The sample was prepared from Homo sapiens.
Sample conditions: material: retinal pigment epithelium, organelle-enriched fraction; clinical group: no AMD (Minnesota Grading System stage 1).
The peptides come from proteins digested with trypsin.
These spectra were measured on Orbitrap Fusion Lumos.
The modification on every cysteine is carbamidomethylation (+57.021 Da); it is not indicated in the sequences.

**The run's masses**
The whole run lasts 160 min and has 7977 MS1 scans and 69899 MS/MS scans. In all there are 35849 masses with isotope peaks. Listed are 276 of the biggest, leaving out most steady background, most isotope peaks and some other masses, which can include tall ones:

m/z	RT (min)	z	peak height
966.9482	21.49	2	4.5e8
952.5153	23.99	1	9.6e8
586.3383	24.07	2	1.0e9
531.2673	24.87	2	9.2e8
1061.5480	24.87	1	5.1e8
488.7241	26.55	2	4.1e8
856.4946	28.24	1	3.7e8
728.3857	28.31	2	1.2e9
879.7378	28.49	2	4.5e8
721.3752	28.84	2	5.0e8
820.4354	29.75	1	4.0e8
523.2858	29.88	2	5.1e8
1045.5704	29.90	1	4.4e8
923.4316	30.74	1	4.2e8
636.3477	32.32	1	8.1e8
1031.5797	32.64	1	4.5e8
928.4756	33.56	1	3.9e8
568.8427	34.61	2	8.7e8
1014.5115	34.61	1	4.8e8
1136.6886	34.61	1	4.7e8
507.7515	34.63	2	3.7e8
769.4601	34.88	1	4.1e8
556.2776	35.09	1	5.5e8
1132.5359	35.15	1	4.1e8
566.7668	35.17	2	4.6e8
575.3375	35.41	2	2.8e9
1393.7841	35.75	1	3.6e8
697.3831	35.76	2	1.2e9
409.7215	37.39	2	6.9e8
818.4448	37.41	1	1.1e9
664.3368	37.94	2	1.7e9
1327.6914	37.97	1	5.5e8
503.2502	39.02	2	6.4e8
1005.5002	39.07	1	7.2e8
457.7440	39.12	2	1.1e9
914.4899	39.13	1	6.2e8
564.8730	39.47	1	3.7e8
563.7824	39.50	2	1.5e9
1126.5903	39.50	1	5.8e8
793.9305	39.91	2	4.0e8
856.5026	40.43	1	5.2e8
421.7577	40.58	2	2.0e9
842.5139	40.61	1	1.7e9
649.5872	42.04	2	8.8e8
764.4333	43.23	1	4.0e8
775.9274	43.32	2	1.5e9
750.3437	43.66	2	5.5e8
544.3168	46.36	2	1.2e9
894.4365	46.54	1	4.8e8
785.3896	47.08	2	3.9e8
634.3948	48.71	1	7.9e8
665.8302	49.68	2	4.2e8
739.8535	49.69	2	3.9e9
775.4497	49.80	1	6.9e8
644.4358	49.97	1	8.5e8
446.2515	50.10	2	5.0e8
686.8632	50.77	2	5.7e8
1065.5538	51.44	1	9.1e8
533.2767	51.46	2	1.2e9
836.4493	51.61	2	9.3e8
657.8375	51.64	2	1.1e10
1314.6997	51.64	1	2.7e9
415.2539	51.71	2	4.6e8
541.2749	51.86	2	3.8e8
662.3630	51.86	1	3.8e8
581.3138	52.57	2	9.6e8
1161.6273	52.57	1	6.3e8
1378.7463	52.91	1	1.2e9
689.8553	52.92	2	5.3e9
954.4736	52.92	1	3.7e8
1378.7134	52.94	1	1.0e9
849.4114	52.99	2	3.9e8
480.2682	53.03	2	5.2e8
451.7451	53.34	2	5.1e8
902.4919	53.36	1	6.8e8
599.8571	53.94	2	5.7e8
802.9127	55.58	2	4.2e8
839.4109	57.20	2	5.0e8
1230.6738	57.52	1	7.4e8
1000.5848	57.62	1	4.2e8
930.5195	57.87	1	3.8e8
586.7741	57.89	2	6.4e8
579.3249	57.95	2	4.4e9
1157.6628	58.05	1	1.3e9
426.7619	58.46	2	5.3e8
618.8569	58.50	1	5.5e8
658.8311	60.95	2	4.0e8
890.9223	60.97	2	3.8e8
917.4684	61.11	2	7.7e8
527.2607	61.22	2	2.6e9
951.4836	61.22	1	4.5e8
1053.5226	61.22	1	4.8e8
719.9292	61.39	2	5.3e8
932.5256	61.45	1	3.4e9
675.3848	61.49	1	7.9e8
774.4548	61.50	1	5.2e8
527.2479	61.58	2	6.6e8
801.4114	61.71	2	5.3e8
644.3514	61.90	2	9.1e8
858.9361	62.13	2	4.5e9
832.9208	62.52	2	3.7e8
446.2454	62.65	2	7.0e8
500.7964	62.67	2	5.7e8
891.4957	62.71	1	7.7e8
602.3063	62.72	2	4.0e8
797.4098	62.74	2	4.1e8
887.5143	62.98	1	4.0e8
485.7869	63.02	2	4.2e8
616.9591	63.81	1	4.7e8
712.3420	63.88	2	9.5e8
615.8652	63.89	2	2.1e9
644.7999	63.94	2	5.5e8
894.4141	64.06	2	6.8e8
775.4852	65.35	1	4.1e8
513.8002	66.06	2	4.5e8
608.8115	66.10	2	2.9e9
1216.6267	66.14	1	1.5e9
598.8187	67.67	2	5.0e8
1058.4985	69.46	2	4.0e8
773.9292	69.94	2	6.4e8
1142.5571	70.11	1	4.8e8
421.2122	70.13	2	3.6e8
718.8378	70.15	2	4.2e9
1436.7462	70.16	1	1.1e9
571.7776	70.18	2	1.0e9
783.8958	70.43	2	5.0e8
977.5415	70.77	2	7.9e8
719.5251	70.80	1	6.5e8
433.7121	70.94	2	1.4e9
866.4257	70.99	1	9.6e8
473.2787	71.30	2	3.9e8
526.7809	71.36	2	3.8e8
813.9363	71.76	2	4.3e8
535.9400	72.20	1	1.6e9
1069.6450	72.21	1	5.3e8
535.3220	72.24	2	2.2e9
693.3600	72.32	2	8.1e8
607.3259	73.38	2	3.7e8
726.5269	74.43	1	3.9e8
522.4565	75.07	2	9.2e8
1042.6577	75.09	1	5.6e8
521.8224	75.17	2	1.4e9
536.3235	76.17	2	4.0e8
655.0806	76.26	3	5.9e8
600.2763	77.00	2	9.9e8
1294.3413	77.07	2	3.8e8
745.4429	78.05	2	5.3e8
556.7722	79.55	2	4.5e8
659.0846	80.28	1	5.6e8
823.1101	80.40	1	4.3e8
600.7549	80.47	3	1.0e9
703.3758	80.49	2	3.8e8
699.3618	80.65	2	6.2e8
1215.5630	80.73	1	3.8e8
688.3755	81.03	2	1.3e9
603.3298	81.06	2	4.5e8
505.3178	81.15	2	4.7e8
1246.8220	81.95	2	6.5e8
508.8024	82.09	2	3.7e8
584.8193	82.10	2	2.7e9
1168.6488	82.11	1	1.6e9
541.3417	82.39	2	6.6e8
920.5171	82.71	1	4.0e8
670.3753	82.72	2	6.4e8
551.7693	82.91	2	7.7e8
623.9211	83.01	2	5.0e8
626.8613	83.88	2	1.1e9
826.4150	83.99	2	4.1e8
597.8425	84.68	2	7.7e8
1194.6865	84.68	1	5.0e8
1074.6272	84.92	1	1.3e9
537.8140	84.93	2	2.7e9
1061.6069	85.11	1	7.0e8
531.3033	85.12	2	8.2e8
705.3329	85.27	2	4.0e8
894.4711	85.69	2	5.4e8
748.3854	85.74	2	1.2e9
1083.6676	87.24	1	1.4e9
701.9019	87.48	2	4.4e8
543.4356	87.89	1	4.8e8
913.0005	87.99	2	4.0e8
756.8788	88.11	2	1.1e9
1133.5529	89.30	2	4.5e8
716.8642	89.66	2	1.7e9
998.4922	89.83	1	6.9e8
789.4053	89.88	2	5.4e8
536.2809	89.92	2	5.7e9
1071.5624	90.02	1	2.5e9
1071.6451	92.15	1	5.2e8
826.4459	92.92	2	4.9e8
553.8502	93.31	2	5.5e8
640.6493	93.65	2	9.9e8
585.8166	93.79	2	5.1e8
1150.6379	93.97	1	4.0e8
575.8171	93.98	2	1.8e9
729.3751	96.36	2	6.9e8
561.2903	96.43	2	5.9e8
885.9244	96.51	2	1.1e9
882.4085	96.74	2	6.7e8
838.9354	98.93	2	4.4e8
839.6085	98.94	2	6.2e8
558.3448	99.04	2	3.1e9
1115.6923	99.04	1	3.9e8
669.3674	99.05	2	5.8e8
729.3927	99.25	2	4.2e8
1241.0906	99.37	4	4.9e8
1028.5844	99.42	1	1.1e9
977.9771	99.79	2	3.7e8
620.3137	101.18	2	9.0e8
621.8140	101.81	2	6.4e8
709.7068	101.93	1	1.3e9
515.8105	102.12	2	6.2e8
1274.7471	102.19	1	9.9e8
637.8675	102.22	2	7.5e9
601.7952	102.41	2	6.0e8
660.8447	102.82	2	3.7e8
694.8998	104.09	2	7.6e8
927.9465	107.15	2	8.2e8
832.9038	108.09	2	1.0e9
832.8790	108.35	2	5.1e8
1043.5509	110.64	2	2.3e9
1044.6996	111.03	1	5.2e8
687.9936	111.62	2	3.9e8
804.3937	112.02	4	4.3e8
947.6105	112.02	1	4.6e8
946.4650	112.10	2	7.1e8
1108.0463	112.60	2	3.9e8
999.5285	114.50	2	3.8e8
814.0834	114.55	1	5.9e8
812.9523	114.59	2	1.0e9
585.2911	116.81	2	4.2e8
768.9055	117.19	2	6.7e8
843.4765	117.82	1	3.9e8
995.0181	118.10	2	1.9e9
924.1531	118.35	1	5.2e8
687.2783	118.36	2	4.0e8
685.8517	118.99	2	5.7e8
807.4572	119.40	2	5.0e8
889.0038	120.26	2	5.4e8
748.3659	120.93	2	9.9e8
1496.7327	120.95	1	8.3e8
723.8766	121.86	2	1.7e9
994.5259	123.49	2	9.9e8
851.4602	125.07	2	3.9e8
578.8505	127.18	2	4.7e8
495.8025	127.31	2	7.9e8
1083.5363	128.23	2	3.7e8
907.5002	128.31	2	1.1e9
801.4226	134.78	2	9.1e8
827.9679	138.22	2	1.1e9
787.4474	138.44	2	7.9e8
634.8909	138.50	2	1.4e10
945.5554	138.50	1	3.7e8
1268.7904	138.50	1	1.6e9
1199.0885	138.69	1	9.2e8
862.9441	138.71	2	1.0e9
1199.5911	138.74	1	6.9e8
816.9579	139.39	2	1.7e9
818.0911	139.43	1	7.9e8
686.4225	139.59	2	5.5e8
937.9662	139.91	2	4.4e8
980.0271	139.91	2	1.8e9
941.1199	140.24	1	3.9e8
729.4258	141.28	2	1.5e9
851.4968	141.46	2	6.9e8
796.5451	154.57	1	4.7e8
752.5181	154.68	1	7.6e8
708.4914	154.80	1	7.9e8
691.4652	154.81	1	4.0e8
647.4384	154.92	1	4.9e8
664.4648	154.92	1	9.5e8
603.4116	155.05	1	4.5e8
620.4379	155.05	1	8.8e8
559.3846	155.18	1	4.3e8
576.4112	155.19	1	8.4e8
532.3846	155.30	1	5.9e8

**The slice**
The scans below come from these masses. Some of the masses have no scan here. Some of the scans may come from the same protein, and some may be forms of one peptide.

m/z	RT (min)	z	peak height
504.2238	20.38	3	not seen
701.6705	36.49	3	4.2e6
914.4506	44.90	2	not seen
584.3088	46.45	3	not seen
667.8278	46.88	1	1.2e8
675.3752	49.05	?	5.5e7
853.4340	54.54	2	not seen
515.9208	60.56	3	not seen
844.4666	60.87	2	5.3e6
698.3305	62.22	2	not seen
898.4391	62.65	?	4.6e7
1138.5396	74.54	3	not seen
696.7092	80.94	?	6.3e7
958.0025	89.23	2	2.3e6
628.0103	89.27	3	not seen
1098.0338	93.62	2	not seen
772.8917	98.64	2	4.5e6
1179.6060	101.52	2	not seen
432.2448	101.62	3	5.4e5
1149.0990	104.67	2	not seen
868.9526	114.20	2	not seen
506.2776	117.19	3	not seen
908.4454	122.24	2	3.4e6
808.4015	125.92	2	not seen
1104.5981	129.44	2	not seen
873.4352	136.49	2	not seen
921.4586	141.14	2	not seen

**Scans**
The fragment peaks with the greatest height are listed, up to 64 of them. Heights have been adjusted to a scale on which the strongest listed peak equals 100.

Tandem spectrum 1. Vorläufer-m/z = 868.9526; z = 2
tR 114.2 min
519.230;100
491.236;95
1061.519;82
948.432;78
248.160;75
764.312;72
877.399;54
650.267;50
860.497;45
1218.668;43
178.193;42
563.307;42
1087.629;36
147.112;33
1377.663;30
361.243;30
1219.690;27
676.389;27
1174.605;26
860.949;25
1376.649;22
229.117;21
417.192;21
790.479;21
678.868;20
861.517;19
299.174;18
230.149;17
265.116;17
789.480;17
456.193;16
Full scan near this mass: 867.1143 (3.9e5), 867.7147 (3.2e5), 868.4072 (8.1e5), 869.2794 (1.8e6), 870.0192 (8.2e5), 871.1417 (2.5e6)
Fragment assignments: y1 (147.112) | y2 (248.160) | y3 (361.243) | y5 (563.307) | y6 (676.389) | y7 (789.480) | y8 (860.497) | y10 (1087.629) | y11 (1218.668) | b6 (519.230) | b7 (650.267) | b8 (764.312) | b9 (877.399) | b10 (948.432) | b11 (1061.519) | b12 (1174.605) | b14 (1376.649) | y2-H2O (230.149) | a6 (491.236) | internal DL (229.117) | b14 isotope (1377.663)
Top hit: N[-17.0265]GGLGHMNIALLSDLTK
Confidence in the match: 65%
Other candidates: none close

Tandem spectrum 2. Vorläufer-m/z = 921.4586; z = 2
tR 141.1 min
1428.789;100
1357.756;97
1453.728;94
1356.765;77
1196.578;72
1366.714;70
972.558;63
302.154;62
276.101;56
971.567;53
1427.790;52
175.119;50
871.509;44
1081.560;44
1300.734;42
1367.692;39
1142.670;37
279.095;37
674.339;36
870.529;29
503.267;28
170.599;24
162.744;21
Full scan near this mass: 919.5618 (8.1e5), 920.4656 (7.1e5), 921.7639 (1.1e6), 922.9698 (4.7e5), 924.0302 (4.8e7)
Fragment assignments: y1 (175.119) | y9 (1081.560) | y10 (1196.578) | y12 (1366.714) | y13 (1453.728) | b3 (276.101)
Top hit: SGMISGLDFSDIMVTIR
Confidence in the match: 90%
Other candidates: none close
Further peaks fit a co-eluting peptide: LGMIAGGTGITPMLQLIR, 2+, precursor 921.52. Ions: b3 (302.154) | y8 (971.567) | y13 (1356.765) | y14 (1427.790)

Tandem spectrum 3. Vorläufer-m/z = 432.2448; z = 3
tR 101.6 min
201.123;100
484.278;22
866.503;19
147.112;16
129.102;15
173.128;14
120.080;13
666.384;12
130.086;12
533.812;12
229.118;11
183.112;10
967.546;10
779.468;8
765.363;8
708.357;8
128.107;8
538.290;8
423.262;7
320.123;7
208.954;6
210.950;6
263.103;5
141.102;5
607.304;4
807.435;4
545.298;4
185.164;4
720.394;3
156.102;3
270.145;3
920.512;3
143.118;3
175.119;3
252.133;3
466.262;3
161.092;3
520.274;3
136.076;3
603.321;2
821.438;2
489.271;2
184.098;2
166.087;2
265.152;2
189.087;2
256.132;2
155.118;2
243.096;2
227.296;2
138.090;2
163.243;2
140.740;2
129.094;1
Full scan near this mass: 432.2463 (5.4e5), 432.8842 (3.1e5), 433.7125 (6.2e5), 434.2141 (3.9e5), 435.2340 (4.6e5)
Fragment assignments: y1 (147.112) | y3 (423.262) | y4 (538.290) | y5 (666.384) | y6 (779.468) | y7 (866.503) | y8 (967.546) | y8++ (484.278) | y9++ (533.812) | b2 (229.118) | y1-H2O (129.102) | y1-NH3 (130.086) | y4-H2O (520.274) | a2 (201.123) | internal TS-CO (161.092) | internal TS (189.087) | imm(Y) (136.076)
Top hit: DLVTSLKDYIK
Confidence in the match: 99%
Other candidates: none close

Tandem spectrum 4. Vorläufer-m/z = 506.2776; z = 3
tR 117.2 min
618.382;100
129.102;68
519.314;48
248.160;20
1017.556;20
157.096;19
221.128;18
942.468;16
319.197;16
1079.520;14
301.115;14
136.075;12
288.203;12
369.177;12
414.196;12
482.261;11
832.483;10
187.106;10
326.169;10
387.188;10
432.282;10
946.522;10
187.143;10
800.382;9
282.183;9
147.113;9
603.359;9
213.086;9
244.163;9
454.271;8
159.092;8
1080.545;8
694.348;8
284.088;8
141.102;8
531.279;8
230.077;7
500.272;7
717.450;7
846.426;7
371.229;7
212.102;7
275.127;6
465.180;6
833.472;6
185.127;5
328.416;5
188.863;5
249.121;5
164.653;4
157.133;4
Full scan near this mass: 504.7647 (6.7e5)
Fragment assignments: y1 (147.113) | y2 (248.160) | y3 (319.197) | y4 (432.282) | y5 (519.314) | y6 (618.382) | y7 (717.450) | y8 (832.483) | y9 (946.522) | y10 (1017.556) | b2 (157.096) | b4 (387.188) | b5 (500.272) | b8 (800.382) | b4-H2O (369.177) | b5-H2O (482.261) | a2 (129.102) | internal IA-CO (157.133) | internal IA (185.127) | internal VS (187.106) | internal ND (230.077) | internal AND (301.115) | internal VSLA (371.229) | internal IAND (414.196)
Top hit: GVETIANDVVSLATK
Confidence in the match: 99%
Other candidates: none close

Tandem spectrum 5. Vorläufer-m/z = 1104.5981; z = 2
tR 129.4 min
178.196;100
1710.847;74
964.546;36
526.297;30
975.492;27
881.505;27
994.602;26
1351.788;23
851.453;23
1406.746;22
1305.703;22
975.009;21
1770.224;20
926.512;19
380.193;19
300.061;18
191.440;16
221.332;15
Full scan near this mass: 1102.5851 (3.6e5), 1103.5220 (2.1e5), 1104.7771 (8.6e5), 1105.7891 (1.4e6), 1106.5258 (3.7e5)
Fragment assignments: y4 (526.297) | y7 (881.505) | y8 (994.602) | y11 (1351.788) | y15++ (926.512) | b16++ (975.009) | internal LHE (380.193)
Top hit: IQDEENKMLLLEILHEIK
Confidence in the match: 90%
Other candidates: none close

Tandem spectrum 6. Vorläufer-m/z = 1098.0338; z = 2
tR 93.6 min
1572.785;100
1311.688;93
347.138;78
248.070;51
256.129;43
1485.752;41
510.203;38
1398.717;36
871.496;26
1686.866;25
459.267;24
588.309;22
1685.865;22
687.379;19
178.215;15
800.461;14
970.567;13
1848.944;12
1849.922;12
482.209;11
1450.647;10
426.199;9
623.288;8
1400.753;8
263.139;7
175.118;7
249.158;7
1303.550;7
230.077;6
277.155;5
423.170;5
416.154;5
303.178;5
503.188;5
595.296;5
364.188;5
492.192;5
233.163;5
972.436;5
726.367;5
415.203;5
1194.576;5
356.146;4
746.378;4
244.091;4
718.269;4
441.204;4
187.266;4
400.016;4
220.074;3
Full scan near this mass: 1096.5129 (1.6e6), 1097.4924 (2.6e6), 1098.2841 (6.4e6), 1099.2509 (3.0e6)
Fragment assignments: y1 (175.118) | y2 (303.178) | y4 (459.267) | y5 (588.309) | y6 (687.379) | y7 (800.461) | y8 (871.496) | y9 (970.567) | y12 (1311.688) | y13 (1398.717) | y14 (1485.752) | y15 (1572.785) | y16 (1685.865) | y17 (1848.944) | b2 (248.070) | b3 (347.138) | b4 (510.203) | b5 (623.288) | b4-H2O (492.192) | a2 (220.074) | a4 (482.209) | internal YI-CO (249.158) | internal VY (263.139) | internal YI (277.155) | internal YIS (364.188) | internal CVY (423.170) | y16 isotope (1686.866)
Top hit: SCVYISSSPDEVALVEGVQR
Confidence in the match: 99%
Other candidates: none close

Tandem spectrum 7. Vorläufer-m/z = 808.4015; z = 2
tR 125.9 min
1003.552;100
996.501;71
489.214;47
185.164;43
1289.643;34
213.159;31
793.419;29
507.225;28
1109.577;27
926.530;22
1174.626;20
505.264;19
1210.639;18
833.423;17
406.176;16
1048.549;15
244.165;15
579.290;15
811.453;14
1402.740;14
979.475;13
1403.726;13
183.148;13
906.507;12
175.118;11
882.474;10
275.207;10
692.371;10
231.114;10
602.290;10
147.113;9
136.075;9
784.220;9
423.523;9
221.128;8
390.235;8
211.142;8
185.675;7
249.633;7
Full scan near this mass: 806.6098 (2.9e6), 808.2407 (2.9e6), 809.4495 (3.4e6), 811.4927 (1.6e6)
Fragment assignments: y1 (147.113) | y2 (275.207) | y3 (390.235) | y4 (505.264) | y8 (996.501) | y9 (1109.577) | y10 (1210.639) | b3 (406.176) | b4 (507.225) | y8-NH3 (979.475) | b4-H2O (489.214) | b5-H2O (602.290) | a2 (231.114) | imm(Y) (136.075)
Top hit: [-17.0265]-QFFTLYNTLDDKK
Confidence in the match: 99%
Other candidates: none close

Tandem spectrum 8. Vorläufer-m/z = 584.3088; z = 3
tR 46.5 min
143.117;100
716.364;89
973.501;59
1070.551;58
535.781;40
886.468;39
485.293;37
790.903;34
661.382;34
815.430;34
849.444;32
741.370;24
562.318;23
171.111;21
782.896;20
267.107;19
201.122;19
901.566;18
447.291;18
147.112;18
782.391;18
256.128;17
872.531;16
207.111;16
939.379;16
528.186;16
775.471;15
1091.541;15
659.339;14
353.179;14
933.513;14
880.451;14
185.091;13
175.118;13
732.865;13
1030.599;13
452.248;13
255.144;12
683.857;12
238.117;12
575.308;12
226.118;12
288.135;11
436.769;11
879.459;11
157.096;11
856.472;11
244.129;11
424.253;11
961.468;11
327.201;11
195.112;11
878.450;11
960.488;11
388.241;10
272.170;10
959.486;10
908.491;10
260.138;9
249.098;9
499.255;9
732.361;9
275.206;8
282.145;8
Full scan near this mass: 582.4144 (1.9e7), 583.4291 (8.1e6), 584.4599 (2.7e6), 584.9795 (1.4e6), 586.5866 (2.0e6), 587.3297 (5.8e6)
Fragment assignments: y1 (147.112) | y2 (275.206) | y4 (447.291) | y5 (562.318) | y6 (661.382) | y8 (849.444) | y10 (1091.541) | y12++ (683.857) | y13++ (741.370) | y14++ (790.903) | b2 (171.111) | b9 (959.486) | y13-H2O++ (732.361) | y14-NH3++ (782.391) | a2 (143.117) | internal GMV (288.135) | y13-H2O++ isotope (732.865) | y14-NH3++ isotope (782.896) | b9 isotope (960.488)
Top hit: GLVDKFNQGMVDTAKK
Confidence in the match: 99%
Other candidates: none close

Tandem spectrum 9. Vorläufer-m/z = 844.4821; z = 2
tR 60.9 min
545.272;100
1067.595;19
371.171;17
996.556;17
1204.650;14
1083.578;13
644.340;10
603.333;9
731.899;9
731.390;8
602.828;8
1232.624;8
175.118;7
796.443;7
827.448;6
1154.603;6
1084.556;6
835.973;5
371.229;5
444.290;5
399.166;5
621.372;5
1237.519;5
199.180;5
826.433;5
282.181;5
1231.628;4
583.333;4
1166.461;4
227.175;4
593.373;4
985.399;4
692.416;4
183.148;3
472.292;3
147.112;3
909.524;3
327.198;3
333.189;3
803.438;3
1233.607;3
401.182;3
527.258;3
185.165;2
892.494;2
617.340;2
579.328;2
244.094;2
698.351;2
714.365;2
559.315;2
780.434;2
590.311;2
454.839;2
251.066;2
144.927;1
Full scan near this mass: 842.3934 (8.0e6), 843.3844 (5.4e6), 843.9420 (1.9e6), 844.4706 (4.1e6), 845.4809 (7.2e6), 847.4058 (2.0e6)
Fragment assignments: y1 (175.118) | y3 (333.189) | y5 (583.333) | y7 (796.443) | y8 (909.524) | y9 (996.556) | y10 (1067.595) | y11 (1204.650) | y11++ (602.828) | y14++ (731.390) | b2 (227.175) | b4 (371.229) | b6 (621.372) | b7 (692.416) | y8-NH3 (892.494) | a2 (199.180) | a6 (593.373) | precursor-NH3++ (835.973) | y11++ isotope (603.333)
Top hit: LISGLHASINVHLSAR
Confidence in the match: 99%
Other candidates: none close

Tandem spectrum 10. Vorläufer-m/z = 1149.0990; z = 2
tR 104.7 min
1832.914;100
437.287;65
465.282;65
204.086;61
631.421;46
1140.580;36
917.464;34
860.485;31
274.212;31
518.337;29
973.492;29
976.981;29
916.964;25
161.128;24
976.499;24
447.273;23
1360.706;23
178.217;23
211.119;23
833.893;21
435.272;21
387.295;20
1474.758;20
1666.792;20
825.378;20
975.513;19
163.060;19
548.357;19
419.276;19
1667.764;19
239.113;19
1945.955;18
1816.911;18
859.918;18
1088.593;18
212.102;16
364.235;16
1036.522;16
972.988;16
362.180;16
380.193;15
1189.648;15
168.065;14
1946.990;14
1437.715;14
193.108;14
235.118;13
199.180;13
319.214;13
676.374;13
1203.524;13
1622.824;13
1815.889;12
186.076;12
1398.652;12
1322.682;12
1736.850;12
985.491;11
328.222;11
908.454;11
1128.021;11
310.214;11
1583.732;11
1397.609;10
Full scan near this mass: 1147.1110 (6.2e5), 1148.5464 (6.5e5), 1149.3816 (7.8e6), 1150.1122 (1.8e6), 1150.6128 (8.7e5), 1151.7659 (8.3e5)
Fragment assignments: none made
Top hit: none found

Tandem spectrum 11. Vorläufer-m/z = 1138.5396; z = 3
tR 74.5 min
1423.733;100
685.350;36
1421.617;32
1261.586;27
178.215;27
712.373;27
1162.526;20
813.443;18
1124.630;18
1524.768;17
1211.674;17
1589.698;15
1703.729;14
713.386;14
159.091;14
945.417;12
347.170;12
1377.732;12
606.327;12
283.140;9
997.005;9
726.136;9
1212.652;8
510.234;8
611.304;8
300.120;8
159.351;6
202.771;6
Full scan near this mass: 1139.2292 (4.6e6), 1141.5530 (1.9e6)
Fragment assignments: y7 (685.350) | y8 (813.443) | y11 (1124.630) | y12 (1211.674) | y12++ (606.327) | y14 (1423.733) | y14++ (712.373) | y15 (1524.768) | y19++ (997.005) | b3 (347.170) | b4 (510.234) | b10 (1162.526) | b11 (1261.586) | b12 (1421.617) | b14 (1589.698) | b15 (1703.729) | b16++ (945.417) | internal PAN (283.140) | internal PDS (300.120) | internal PDSPTI (611.304) | imm(W) (159.091)
Top hit: AFQYVETHGEVCPANWTPDSPTIKPS[+27.9949]PAASK
Confidence in the match: 20%
Other candidates: AFQYVETHGEVCPANWTPDSPTIKPSPAAS[+27.9949]K, probability 20%
The site of the modification is ambiguous.

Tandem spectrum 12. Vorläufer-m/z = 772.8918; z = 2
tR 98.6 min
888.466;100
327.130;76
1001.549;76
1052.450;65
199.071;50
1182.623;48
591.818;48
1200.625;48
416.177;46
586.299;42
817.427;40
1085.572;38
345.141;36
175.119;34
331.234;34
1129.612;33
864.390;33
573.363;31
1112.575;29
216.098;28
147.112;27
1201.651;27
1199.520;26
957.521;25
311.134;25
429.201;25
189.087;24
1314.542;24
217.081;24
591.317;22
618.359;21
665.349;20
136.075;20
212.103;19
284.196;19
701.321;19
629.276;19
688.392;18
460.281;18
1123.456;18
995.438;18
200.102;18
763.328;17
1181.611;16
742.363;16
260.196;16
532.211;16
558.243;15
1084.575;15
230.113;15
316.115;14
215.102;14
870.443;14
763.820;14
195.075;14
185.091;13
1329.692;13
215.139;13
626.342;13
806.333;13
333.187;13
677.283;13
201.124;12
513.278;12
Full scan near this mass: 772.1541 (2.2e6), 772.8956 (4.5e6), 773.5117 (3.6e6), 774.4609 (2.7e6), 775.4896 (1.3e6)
Fragment assignments: y1 (147.112) | y2 (260.196) | y3 (331.234) | y4 (460.281) | y5 (573.363) | y6 (688.392) | y7 (817.427) | y8 (888.466) | y9 (1001.549) | y10 (1129.612) | y11 (1200.625) | b2 (217.081) | b3 (345.141) | b4 (416.177) | y8-H2O (870.443) | y10-NH3 (1112.575) | y11-H2O (1182.623) | y11-H2O++ (591.818) | b2-H2O (199.071) | b3-H2O (327.130) | a2 (189.087) | internal QA (200.102) | internal AED (316.115)
Top hit: DTQAQLAEDIEALK
Confidence in the match: 99%
Other candidates: none close
Further peaks fit a co-eluting peptide: QTDFGMYDYFTR, 2+, precursor 772.33. Ions: y1 (175.119) | b2 (230.113) | y4 (586.299) | y5 (701.321) | y6 (864.390) | y8 (1052.450) | y9 (1199.520) | y10 (1314.542)

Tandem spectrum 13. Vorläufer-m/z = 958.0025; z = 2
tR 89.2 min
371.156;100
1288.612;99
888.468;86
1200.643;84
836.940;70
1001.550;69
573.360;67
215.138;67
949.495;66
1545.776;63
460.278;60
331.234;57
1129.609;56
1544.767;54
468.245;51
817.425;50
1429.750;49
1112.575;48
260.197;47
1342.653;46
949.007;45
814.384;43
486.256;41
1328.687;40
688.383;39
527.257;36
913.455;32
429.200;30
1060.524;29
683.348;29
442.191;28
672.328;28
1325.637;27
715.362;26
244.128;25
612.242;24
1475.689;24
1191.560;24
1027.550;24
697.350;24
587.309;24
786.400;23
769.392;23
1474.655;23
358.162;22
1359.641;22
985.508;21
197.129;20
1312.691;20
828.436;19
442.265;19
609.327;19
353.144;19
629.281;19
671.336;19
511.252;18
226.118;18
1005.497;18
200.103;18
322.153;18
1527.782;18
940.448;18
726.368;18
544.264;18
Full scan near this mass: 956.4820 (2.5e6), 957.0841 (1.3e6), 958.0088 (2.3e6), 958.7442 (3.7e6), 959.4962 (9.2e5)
Compared with scan 12, this peptide measures about 370.22 Da heavier. Shared peaks include scan 12's y4, y5, y6, y7, y8, y9, y10 and y11. Moved by the same mass: scan 12's b2 to 587.309 (b5 here), b3 to 715.362 (b6 here), b4 to 786.400 (b7 here).
Fragment assignments: y2 (260.197) | y3 (331.234) | y4 (460.278) | y5 (573.360) | y6 (688.383) | y7 (817.425) | y8 (888.468) | y9 (1001.550) | y10 (1129.609) | y11 (1200.643) | y13 (1429.750) | y14 (1544.767) | y15++ (836.940) | b4 (486.256) | b5 (587.309) | b6 (715.362) | b7 (786.400) | b9 (1027.550) | b12 (1342.653) | y4-H2O (442.265) | y10-NH3 (1112.575) | y15-NH3++ (828.436) | b4-H2O (468.245) | b6-H2O (697.350) | a2 (215.138) | precursor-H2O++ (949.007) | precursor-NH3++ (949.495) | internal QA (200.103) | internal KD (244.128) | internal EDI (358.162) | internal LAED (429.200) | y14 isotope (1545.776)
Top hit: EIKDTQAQLAEDIEALK
Confidence in the match: 99%
Other candidates: none close

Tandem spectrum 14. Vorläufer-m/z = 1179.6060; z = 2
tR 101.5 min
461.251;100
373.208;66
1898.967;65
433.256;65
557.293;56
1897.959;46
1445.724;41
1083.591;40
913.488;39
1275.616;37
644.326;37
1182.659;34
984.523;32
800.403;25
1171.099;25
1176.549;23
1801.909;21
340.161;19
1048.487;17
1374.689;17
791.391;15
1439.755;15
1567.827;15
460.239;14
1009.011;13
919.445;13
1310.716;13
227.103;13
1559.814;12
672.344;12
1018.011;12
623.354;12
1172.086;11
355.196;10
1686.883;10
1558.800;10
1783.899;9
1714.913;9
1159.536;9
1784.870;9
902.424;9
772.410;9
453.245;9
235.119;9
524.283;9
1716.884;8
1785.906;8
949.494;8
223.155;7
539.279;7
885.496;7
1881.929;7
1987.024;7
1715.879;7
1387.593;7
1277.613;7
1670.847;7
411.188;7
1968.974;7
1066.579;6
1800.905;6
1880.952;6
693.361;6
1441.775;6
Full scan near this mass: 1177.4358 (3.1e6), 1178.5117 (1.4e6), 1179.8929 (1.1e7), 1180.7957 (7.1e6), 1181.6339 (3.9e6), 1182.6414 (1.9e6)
Fragment assignments: y3 (373.208) | y4 (460.239) | y5 (557.293) | y6 (644.326) | y7 (791.391) | y8 (919.445) | y9 (1048.487) | y10 (1176.549) | y11 (1275.616) | y12 (1374.689) | y13 (1445.724) | y14 (1558.800) | y16 (1800.905) | y17 (1897.959) | y17++ (949.494) | y18++ (1018.011) | b4 (461.251) | b6 (672.344) | b7 (800.403) | b8 (913.488) | b9 (984.523) | b10 (1083.591) | b11 (1182.659) | b12 (1310.716) | b13 (1439.755) | b14 (1567.827) | b16 (1801.909) | b17 (1898.967) | y3-H2O (355.196) | y5-H2O (539.279) | y8-NH3 (902.424) | y18-H2O++ (1009.011) | b16-H2O (1783.899) | b17-H2O (1880.952) | b17-NH3 (1881.929) | b18-NH3 (1968.974) | a4 (433.256) | a7 (772.410) | a8 (885.496) | precursor-NH3++ (1171.099) | internal PE (227.103) | internal HP (235.119) | internal PNQ (340.161) | internal PSPE (411.188) | internal PNQI (453.245) | internal PNQIA (524.283) | internal PNQIAV (623.354) | y14 isotope (1559.814)
Top hit: [-17.0265]-QVIHPNQIAVVQEQFSPSPEK
Confidence in the match: 99%
Other candidates: none close

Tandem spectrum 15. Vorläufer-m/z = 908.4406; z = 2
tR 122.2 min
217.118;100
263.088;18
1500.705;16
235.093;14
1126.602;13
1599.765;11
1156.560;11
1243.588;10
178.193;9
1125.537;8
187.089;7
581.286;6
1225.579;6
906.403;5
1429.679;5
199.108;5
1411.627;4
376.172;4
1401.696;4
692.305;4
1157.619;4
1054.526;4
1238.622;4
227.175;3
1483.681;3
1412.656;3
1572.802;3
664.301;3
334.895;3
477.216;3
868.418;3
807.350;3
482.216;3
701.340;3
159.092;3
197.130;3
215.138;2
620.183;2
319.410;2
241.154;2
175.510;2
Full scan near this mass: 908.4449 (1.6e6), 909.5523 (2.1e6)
Fragment assignments: y2 (217.118) | b2 (263.088) | b3 (376.172) | b4 (477.216) | b6 (692.305) | b7 (807.350) | b8 (906.403) | b10 (1156.560) | b11 (1243.588) | b12 (1429.679) | b13 (1500.705) | b14 (1599.765) | y2-H2O (199.108) | b11-H2O (1225.579) | b12-H2O (1411.627) | b12-NH3 (1412.656) | b13-NH3 (1483.681) | a2 (235.093) | internal VP (197.130) | internal IT (215.138) | internal HSWA (482.216) | imm(W) (159.092)
Top hit: MMITSQDVLHSWAVPT
Confidence in the match: 99%
Other candidates: none close

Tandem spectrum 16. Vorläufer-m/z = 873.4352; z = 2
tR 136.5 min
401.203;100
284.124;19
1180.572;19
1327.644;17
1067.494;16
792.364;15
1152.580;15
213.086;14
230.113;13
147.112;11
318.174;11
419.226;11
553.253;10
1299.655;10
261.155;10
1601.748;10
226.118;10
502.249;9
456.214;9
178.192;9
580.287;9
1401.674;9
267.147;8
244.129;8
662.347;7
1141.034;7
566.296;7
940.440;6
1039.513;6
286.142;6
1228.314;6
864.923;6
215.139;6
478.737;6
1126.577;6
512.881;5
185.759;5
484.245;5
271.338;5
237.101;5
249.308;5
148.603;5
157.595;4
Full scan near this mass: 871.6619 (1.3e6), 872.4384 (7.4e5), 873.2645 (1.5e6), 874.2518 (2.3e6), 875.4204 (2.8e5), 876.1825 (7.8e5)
Fragment assignments: y1 (147.112) | y2 (261.155) | y3 (318.174) | y4 (419.226) | y5 (566.296) | b4 (580.287) | b6 (792.364) | b8 (1067.494) | b9 (1180.572) | b10 (1327.644) | y2-NH3 (244.129) | y6-NH3 (662.347) | a2 (267.147) | a9 (1152.580) | a10 (1299.655) | precursor-NH3++ (864.923)
Top hit: FFERPDFQLFTGNK
Confidence in the match: 99%
Other candidates: none close

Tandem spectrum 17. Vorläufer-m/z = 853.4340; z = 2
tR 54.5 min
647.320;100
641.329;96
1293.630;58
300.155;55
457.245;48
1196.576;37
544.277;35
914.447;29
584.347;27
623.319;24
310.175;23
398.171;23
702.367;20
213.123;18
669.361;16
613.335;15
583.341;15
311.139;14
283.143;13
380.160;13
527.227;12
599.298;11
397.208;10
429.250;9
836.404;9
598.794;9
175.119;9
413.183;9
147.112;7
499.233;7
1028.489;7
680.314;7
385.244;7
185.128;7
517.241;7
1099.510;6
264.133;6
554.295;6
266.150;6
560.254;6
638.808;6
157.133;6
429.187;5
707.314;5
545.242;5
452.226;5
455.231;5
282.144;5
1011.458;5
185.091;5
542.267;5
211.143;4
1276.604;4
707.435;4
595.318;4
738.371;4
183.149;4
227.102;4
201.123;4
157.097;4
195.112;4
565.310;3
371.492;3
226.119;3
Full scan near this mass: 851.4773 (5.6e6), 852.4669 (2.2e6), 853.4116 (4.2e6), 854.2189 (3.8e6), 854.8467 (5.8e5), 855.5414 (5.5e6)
Fragment assignments: y1 (175.119) | y4 (452.226) | y5 (565.310) | y6 (702.367) | y8 (914.447) | y9 (1028.489) | y11 (1196.576) | y11++ (598.794) | y12 (1293.630) | y12++ (647.320) | b2 (185.128) | b3 (300.155) | y9-NH3 (1011.458) | y12-NH3 (1276.604) | y12-NH3++ (638.808) | b3-H2O (282.144) | a2 (157.133) | internal PPA (266.150) | internal ADLP (397.208) | y11++ isotope (599.298)
Top hit: IADLPPANPDHIGGYR
Confidence in the match: 99%
Other candidates: none close

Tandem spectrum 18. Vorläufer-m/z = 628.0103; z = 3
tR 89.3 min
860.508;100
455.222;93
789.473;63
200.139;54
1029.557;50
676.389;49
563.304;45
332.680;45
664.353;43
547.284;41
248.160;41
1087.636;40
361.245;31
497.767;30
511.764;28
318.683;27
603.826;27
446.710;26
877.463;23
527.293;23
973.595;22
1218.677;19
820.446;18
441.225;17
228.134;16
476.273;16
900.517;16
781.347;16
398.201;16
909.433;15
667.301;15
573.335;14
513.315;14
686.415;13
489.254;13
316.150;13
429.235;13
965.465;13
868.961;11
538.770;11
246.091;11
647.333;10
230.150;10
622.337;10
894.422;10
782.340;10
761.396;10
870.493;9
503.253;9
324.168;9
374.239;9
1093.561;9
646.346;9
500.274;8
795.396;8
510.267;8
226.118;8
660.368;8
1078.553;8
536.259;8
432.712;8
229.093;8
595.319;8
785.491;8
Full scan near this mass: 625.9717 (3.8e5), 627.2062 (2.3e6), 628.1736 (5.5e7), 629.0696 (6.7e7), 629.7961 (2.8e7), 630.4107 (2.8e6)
Fragment assignments: y2 (248.160) | y3 (361.245) | y4 (476.273) | y5 (563.304) | y6 (676.389) | y7 (789.473) | y8 (860.508) | y9 (973.595) | y10 (1087.636) | y11 (1218.677) | y16++ (820.446) | y17++ (877.463) | b6 (527.293) | b7 (664.353) | b7++ (332.680) | b8 (795.396) | b8++ (398.201) | b9 (909.433) | b9++ (455.222) | b10++ (511.764) | b11 (1093.561) | b11++ (547.284) | b12++ (603.826) | b13++ (660.368) | b15++ (761.396) | y2-H2O (230.150) | y17-NH3++ (868.961) | b2-NH3 (226.118) | b6-NH3 (510.267) | b7-H2O (646.346) | b7-NH3 (647.333) | b7-NH3++ (324.168) | b9-NH3++ (446.710) | b10-NH3++ (503.253) | b11-NH3++ (538.770) | precursor-NH3+++ (622.337) | internal NGG (229.093) | internal MN (246.091) | internal LSD (316.150) | internal LLSD (429.235)
Top hit: KNGGLGHMNIALLSDLTK
Confidence in the match: 99%
Other candidates: none close
Further peaks fit a co-eluting peptide: NIEDVIAQGIGK, 2+, precursor 628.84. Ions: b2 (228.134) | y4 (374.239) | y6 (573.335) | y8 (785.491) | y9 (900.517) | y10 (1029.557)

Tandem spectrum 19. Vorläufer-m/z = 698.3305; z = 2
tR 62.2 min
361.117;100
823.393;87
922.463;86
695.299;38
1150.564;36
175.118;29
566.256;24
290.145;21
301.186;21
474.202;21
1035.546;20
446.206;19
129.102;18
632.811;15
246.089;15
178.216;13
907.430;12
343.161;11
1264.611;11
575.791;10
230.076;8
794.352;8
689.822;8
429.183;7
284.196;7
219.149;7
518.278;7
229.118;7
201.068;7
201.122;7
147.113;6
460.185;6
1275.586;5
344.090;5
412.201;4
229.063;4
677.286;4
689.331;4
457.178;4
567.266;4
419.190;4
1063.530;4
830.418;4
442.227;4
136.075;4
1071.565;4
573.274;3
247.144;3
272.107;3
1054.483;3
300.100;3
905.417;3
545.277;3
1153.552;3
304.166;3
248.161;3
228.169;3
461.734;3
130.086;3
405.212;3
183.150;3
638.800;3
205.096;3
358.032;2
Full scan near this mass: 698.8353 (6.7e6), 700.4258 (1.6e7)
Fragment assignments: y1 (175.118) | y2 (290.145) | y3 (419.190) | y4 (566.256) | y5 (695.299) | y6 (823.393) | y6++ (412.201) | y7 (922.463) | y7++ (461.734) | y8 (1035.546) | y8++ (518.278) | y9 (1150.564) | y9++ (575.791) | y10 (1264.611) | y10++ (632.811) | b2 (246.089) | b3 (361.117) | b4 (474.202) | b5 (573.274) | b7 (830.418) | y5-H2O (677.286) | b2-NH3 (229.063) | b3-NH3 (344.090) | b4-NH3 (457.178) | a4 (446.206) | a5 (545.277) | precursor-H2O++ (689.331) | precursor-NH3++ (689.822) | internal DI-CO (201.122) | internal VK (228.169) | internal DI (229.118) | internal ND (230.076) | internal NDI (343.161) | internal KEF (405.212) | internal NDIV (442.227)
Top hit: MNDIVKEFEDR
Confidence in the match: 99%
Other candidates: none close

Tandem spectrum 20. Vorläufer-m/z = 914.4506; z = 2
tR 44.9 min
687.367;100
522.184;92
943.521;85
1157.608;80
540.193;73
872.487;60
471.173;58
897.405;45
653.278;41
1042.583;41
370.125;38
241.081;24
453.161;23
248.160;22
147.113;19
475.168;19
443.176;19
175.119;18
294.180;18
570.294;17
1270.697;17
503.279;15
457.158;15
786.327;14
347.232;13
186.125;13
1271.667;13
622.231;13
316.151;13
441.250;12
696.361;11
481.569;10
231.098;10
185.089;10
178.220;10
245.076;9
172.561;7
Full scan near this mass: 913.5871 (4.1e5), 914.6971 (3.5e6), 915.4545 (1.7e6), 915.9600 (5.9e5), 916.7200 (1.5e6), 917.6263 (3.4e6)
Fragment assignments: y1 (147.113) | y2 (248.160) | y3 (347.232) | y6 (687.367) | y8 (872.487) | y9 (943.521) | y10 (1042.583) | y11 (1157.608) | y12 (1270.697) | b2 (241.081) | b3 (370.125) | b4 (471.173) | b7 (786.327) | b4-H2O (453.161) | b5-H2O (540.193) | b6-H2O (653.278) | a4 (443.176) | internal GK (186.125) | internal ET (231.098) | internal SID (316.151)
Top hit: [-18.0106]-EEETSIDVAGKPNEVTK
Confidence in the match: 75%
Other candidates: none close

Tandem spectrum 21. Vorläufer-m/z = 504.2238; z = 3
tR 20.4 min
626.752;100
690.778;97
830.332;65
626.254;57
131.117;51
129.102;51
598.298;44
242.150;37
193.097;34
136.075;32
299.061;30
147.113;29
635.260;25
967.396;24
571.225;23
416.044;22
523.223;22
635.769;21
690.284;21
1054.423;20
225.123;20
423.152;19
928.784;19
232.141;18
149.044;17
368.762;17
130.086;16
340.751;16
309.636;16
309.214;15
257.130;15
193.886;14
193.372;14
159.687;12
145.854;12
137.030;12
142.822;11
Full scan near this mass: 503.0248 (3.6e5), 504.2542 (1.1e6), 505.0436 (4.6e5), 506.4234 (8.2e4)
Fragment assignments: y1 (147.113) | y4 (523.223) | y7 (830.332) | y8 (967.396) | y9 (1054.423) | y10++ (571.225) | y11++ (635.260) | b2 (242.150) | y1-H2O (129.102) | y1-NH3 (130.086) | y11-H2O++ (626.254) | y11-NH3++ (626.752) | y12-H2O++ (690.284) | y12-NH3++ (690.778) | b2-NH3 (225.123) | imm(Y) (136.075)
Top hit: LQQSSHGYSCSEK
Confidence in the match: 99%
Other candidates: none close

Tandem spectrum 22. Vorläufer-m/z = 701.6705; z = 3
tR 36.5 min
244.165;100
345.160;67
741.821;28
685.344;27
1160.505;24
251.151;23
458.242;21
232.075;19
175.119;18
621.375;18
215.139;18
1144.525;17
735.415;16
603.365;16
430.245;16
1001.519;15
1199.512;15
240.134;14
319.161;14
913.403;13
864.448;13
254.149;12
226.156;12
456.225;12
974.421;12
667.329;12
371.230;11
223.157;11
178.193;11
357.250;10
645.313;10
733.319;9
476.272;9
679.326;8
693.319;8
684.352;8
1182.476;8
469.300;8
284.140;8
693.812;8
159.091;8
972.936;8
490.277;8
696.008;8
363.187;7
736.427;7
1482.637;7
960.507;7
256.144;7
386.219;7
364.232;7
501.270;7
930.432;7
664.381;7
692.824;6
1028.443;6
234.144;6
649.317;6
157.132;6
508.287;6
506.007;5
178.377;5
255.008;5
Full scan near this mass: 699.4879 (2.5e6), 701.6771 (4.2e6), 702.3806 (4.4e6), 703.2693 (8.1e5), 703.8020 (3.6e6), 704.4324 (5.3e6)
Fragment assignments: y3 (319.161) | y4 (456.225) | y8 (913.403) | y11 (1199.512) | y13 (1482.637) | y13++ (741.821) | b3 (371.230) | b4 (508.287) | b5 (621.375) | y11-NH3 (1182.476) | y13-NH3++ (733.319) | b2-H2O (240.134) | b4-H2O (490.277) | b5-H2O (603.365) | precursor-NH3+++ (696.008) | internal LHI (364.232) | imm(W) (159.091)
Top hit: EKLHIPWGDNSNQQHGDK
Confidence in the match: 90%
Other candidates: none close

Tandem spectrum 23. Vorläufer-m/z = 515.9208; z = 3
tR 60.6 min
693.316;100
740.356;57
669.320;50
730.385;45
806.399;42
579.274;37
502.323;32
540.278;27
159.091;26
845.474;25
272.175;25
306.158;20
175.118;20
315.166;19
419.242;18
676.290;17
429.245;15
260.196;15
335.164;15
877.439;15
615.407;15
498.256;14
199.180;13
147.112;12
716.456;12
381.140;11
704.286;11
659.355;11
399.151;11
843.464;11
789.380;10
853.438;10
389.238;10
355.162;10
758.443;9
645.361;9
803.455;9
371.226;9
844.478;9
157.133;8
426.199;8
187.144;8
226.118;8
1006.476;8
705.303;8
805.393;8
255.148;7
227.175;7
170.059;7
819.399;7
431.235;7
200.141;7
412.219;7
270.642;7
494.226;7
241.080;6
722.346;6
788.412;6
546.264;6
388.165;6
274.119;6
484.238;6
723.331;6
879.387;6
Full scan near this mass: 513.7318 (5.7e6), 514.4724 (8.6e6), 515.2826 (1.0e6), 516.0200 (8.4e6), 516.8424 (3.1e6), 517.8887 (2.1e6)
Fragment assignments: y1 (175.118) | y2 (306.158) | y3 (419.242) | y4 (579.274) | y5 (693.316) | y6 (806.399) | y7 (877.439) | y8 (1006.476) | b2 (200.141) | b3 (315.166) | b4 (412.219) | b5 (540.278) | b5++ (270.642) | b6 (669.320) | b6++ (335.164) | b7 (740.356) | b8 (853.438) | y5-NH3 (676.290) | y6-NH3 (789.380) | b7-H2O (722.346) | b7-NH3 (723.331) | internal PQ (226.118) | internal CL (274.119) | internal PQE (355.162) | internal INC (388.165) | internal PQEA (426.199)
Top hit: KADPQEAINCLMR
Confidence in the match: 99%
Other candidates: none close
Further peaks fit a co-eluting peptide: EGETIIELK, 2+, precursor 516.28. Ions: y1 (147.112) | y2 (260.196) | y3 (389.238) | y4 (502.323) | y5 (615.407) | y6 (716.456)

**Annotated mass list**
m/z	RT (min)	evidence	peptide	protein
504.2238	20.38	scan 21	LQQSSHGYSCSEK	GPR180
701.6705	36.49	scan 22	EKLHIPWGDNSNQQHGDK	GNA13
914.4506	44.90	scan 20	[-18.0106]-EEETSIDVAGKPNEVTK (uncertain)	SLC16A1, if the peptide is right
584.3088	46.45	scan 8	GLVDKFNQGMVDTAKK	CRELD2
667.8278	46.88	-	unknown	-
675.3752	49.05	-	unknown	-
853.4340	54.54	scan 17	IADLPPANPDHIGGYR	SLC25A12
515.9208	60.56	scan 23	KADPQEAINCLMR	NAPA
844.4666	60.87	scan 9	LISGLHASINVHLSAR	ERO1A
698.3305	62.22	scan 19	MNDIVKEFEDR	RARS1
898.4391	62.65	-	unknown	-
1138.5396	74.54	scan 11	AFQYVETHGEVCPANWTPDSPTIKPS[+27.9949]PAASK (only a guess)	PRDX3, if the peptide is right
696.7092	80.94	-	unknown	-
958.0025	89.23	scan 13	EIKDTQAQLAEDIEALK	TMCC3
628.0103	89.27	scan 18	KNGGLGHMNIALLSDLTK	PRDX3
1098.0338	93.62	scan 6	SCVYISSSPDEVALVEGVQR	ATP11A
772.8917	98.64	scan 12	DTQAQLAEDIEALK	TMCC3
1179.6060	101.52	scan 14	[-17.0265]-QVIHPNQIAVVQEQFSPSPEK	CLYBL
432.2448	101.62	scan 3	DLVTSLKDYIK	P4HA1
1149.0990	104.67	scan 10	unknown	-
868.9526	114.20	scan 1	N[-17.0265]GGLGHMNIALLSDLTK (uncertain)	PRDX3, if the peptide is right
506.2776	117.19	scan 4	GVETIANDVVSLATK	DLAT
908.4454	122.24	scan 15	MMITSQDVLHSWAVPT	MT-CO2
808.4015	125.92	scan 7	[-17.0265]-QFFTLYNTLDDKK	CCDC93
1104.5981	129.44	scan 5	IQDEENKMLLLEILHEIK	ERO1A
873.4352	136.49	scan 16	FFERPDFQLFTGNK	ERO1A
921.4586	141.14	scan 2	SGMISGLDFSDIMVTIR	SLC25A12

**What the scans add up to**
- Scans 2 and 17: 2 peptides of Electrogenic aspartate/glutamate antiporter SLC25A12, mitochondrial (SLC25A12, O75746). These scans cover residues 174-190 and 625-640 of its 678 residues.
- Scans 5, 9 and 16: 3 peptides of ERO1-like protein alpha (ERO1A, Q96HE7). These scans cover residues 250-265 and 321-352 of its 468 residues.
- Scans 12 and 13: 2 peptides of Transmembrane and coiled-coil domain protein 3 (TMCC3, Q9ULS5). These scans cover residues 296-312 of its 477 residues.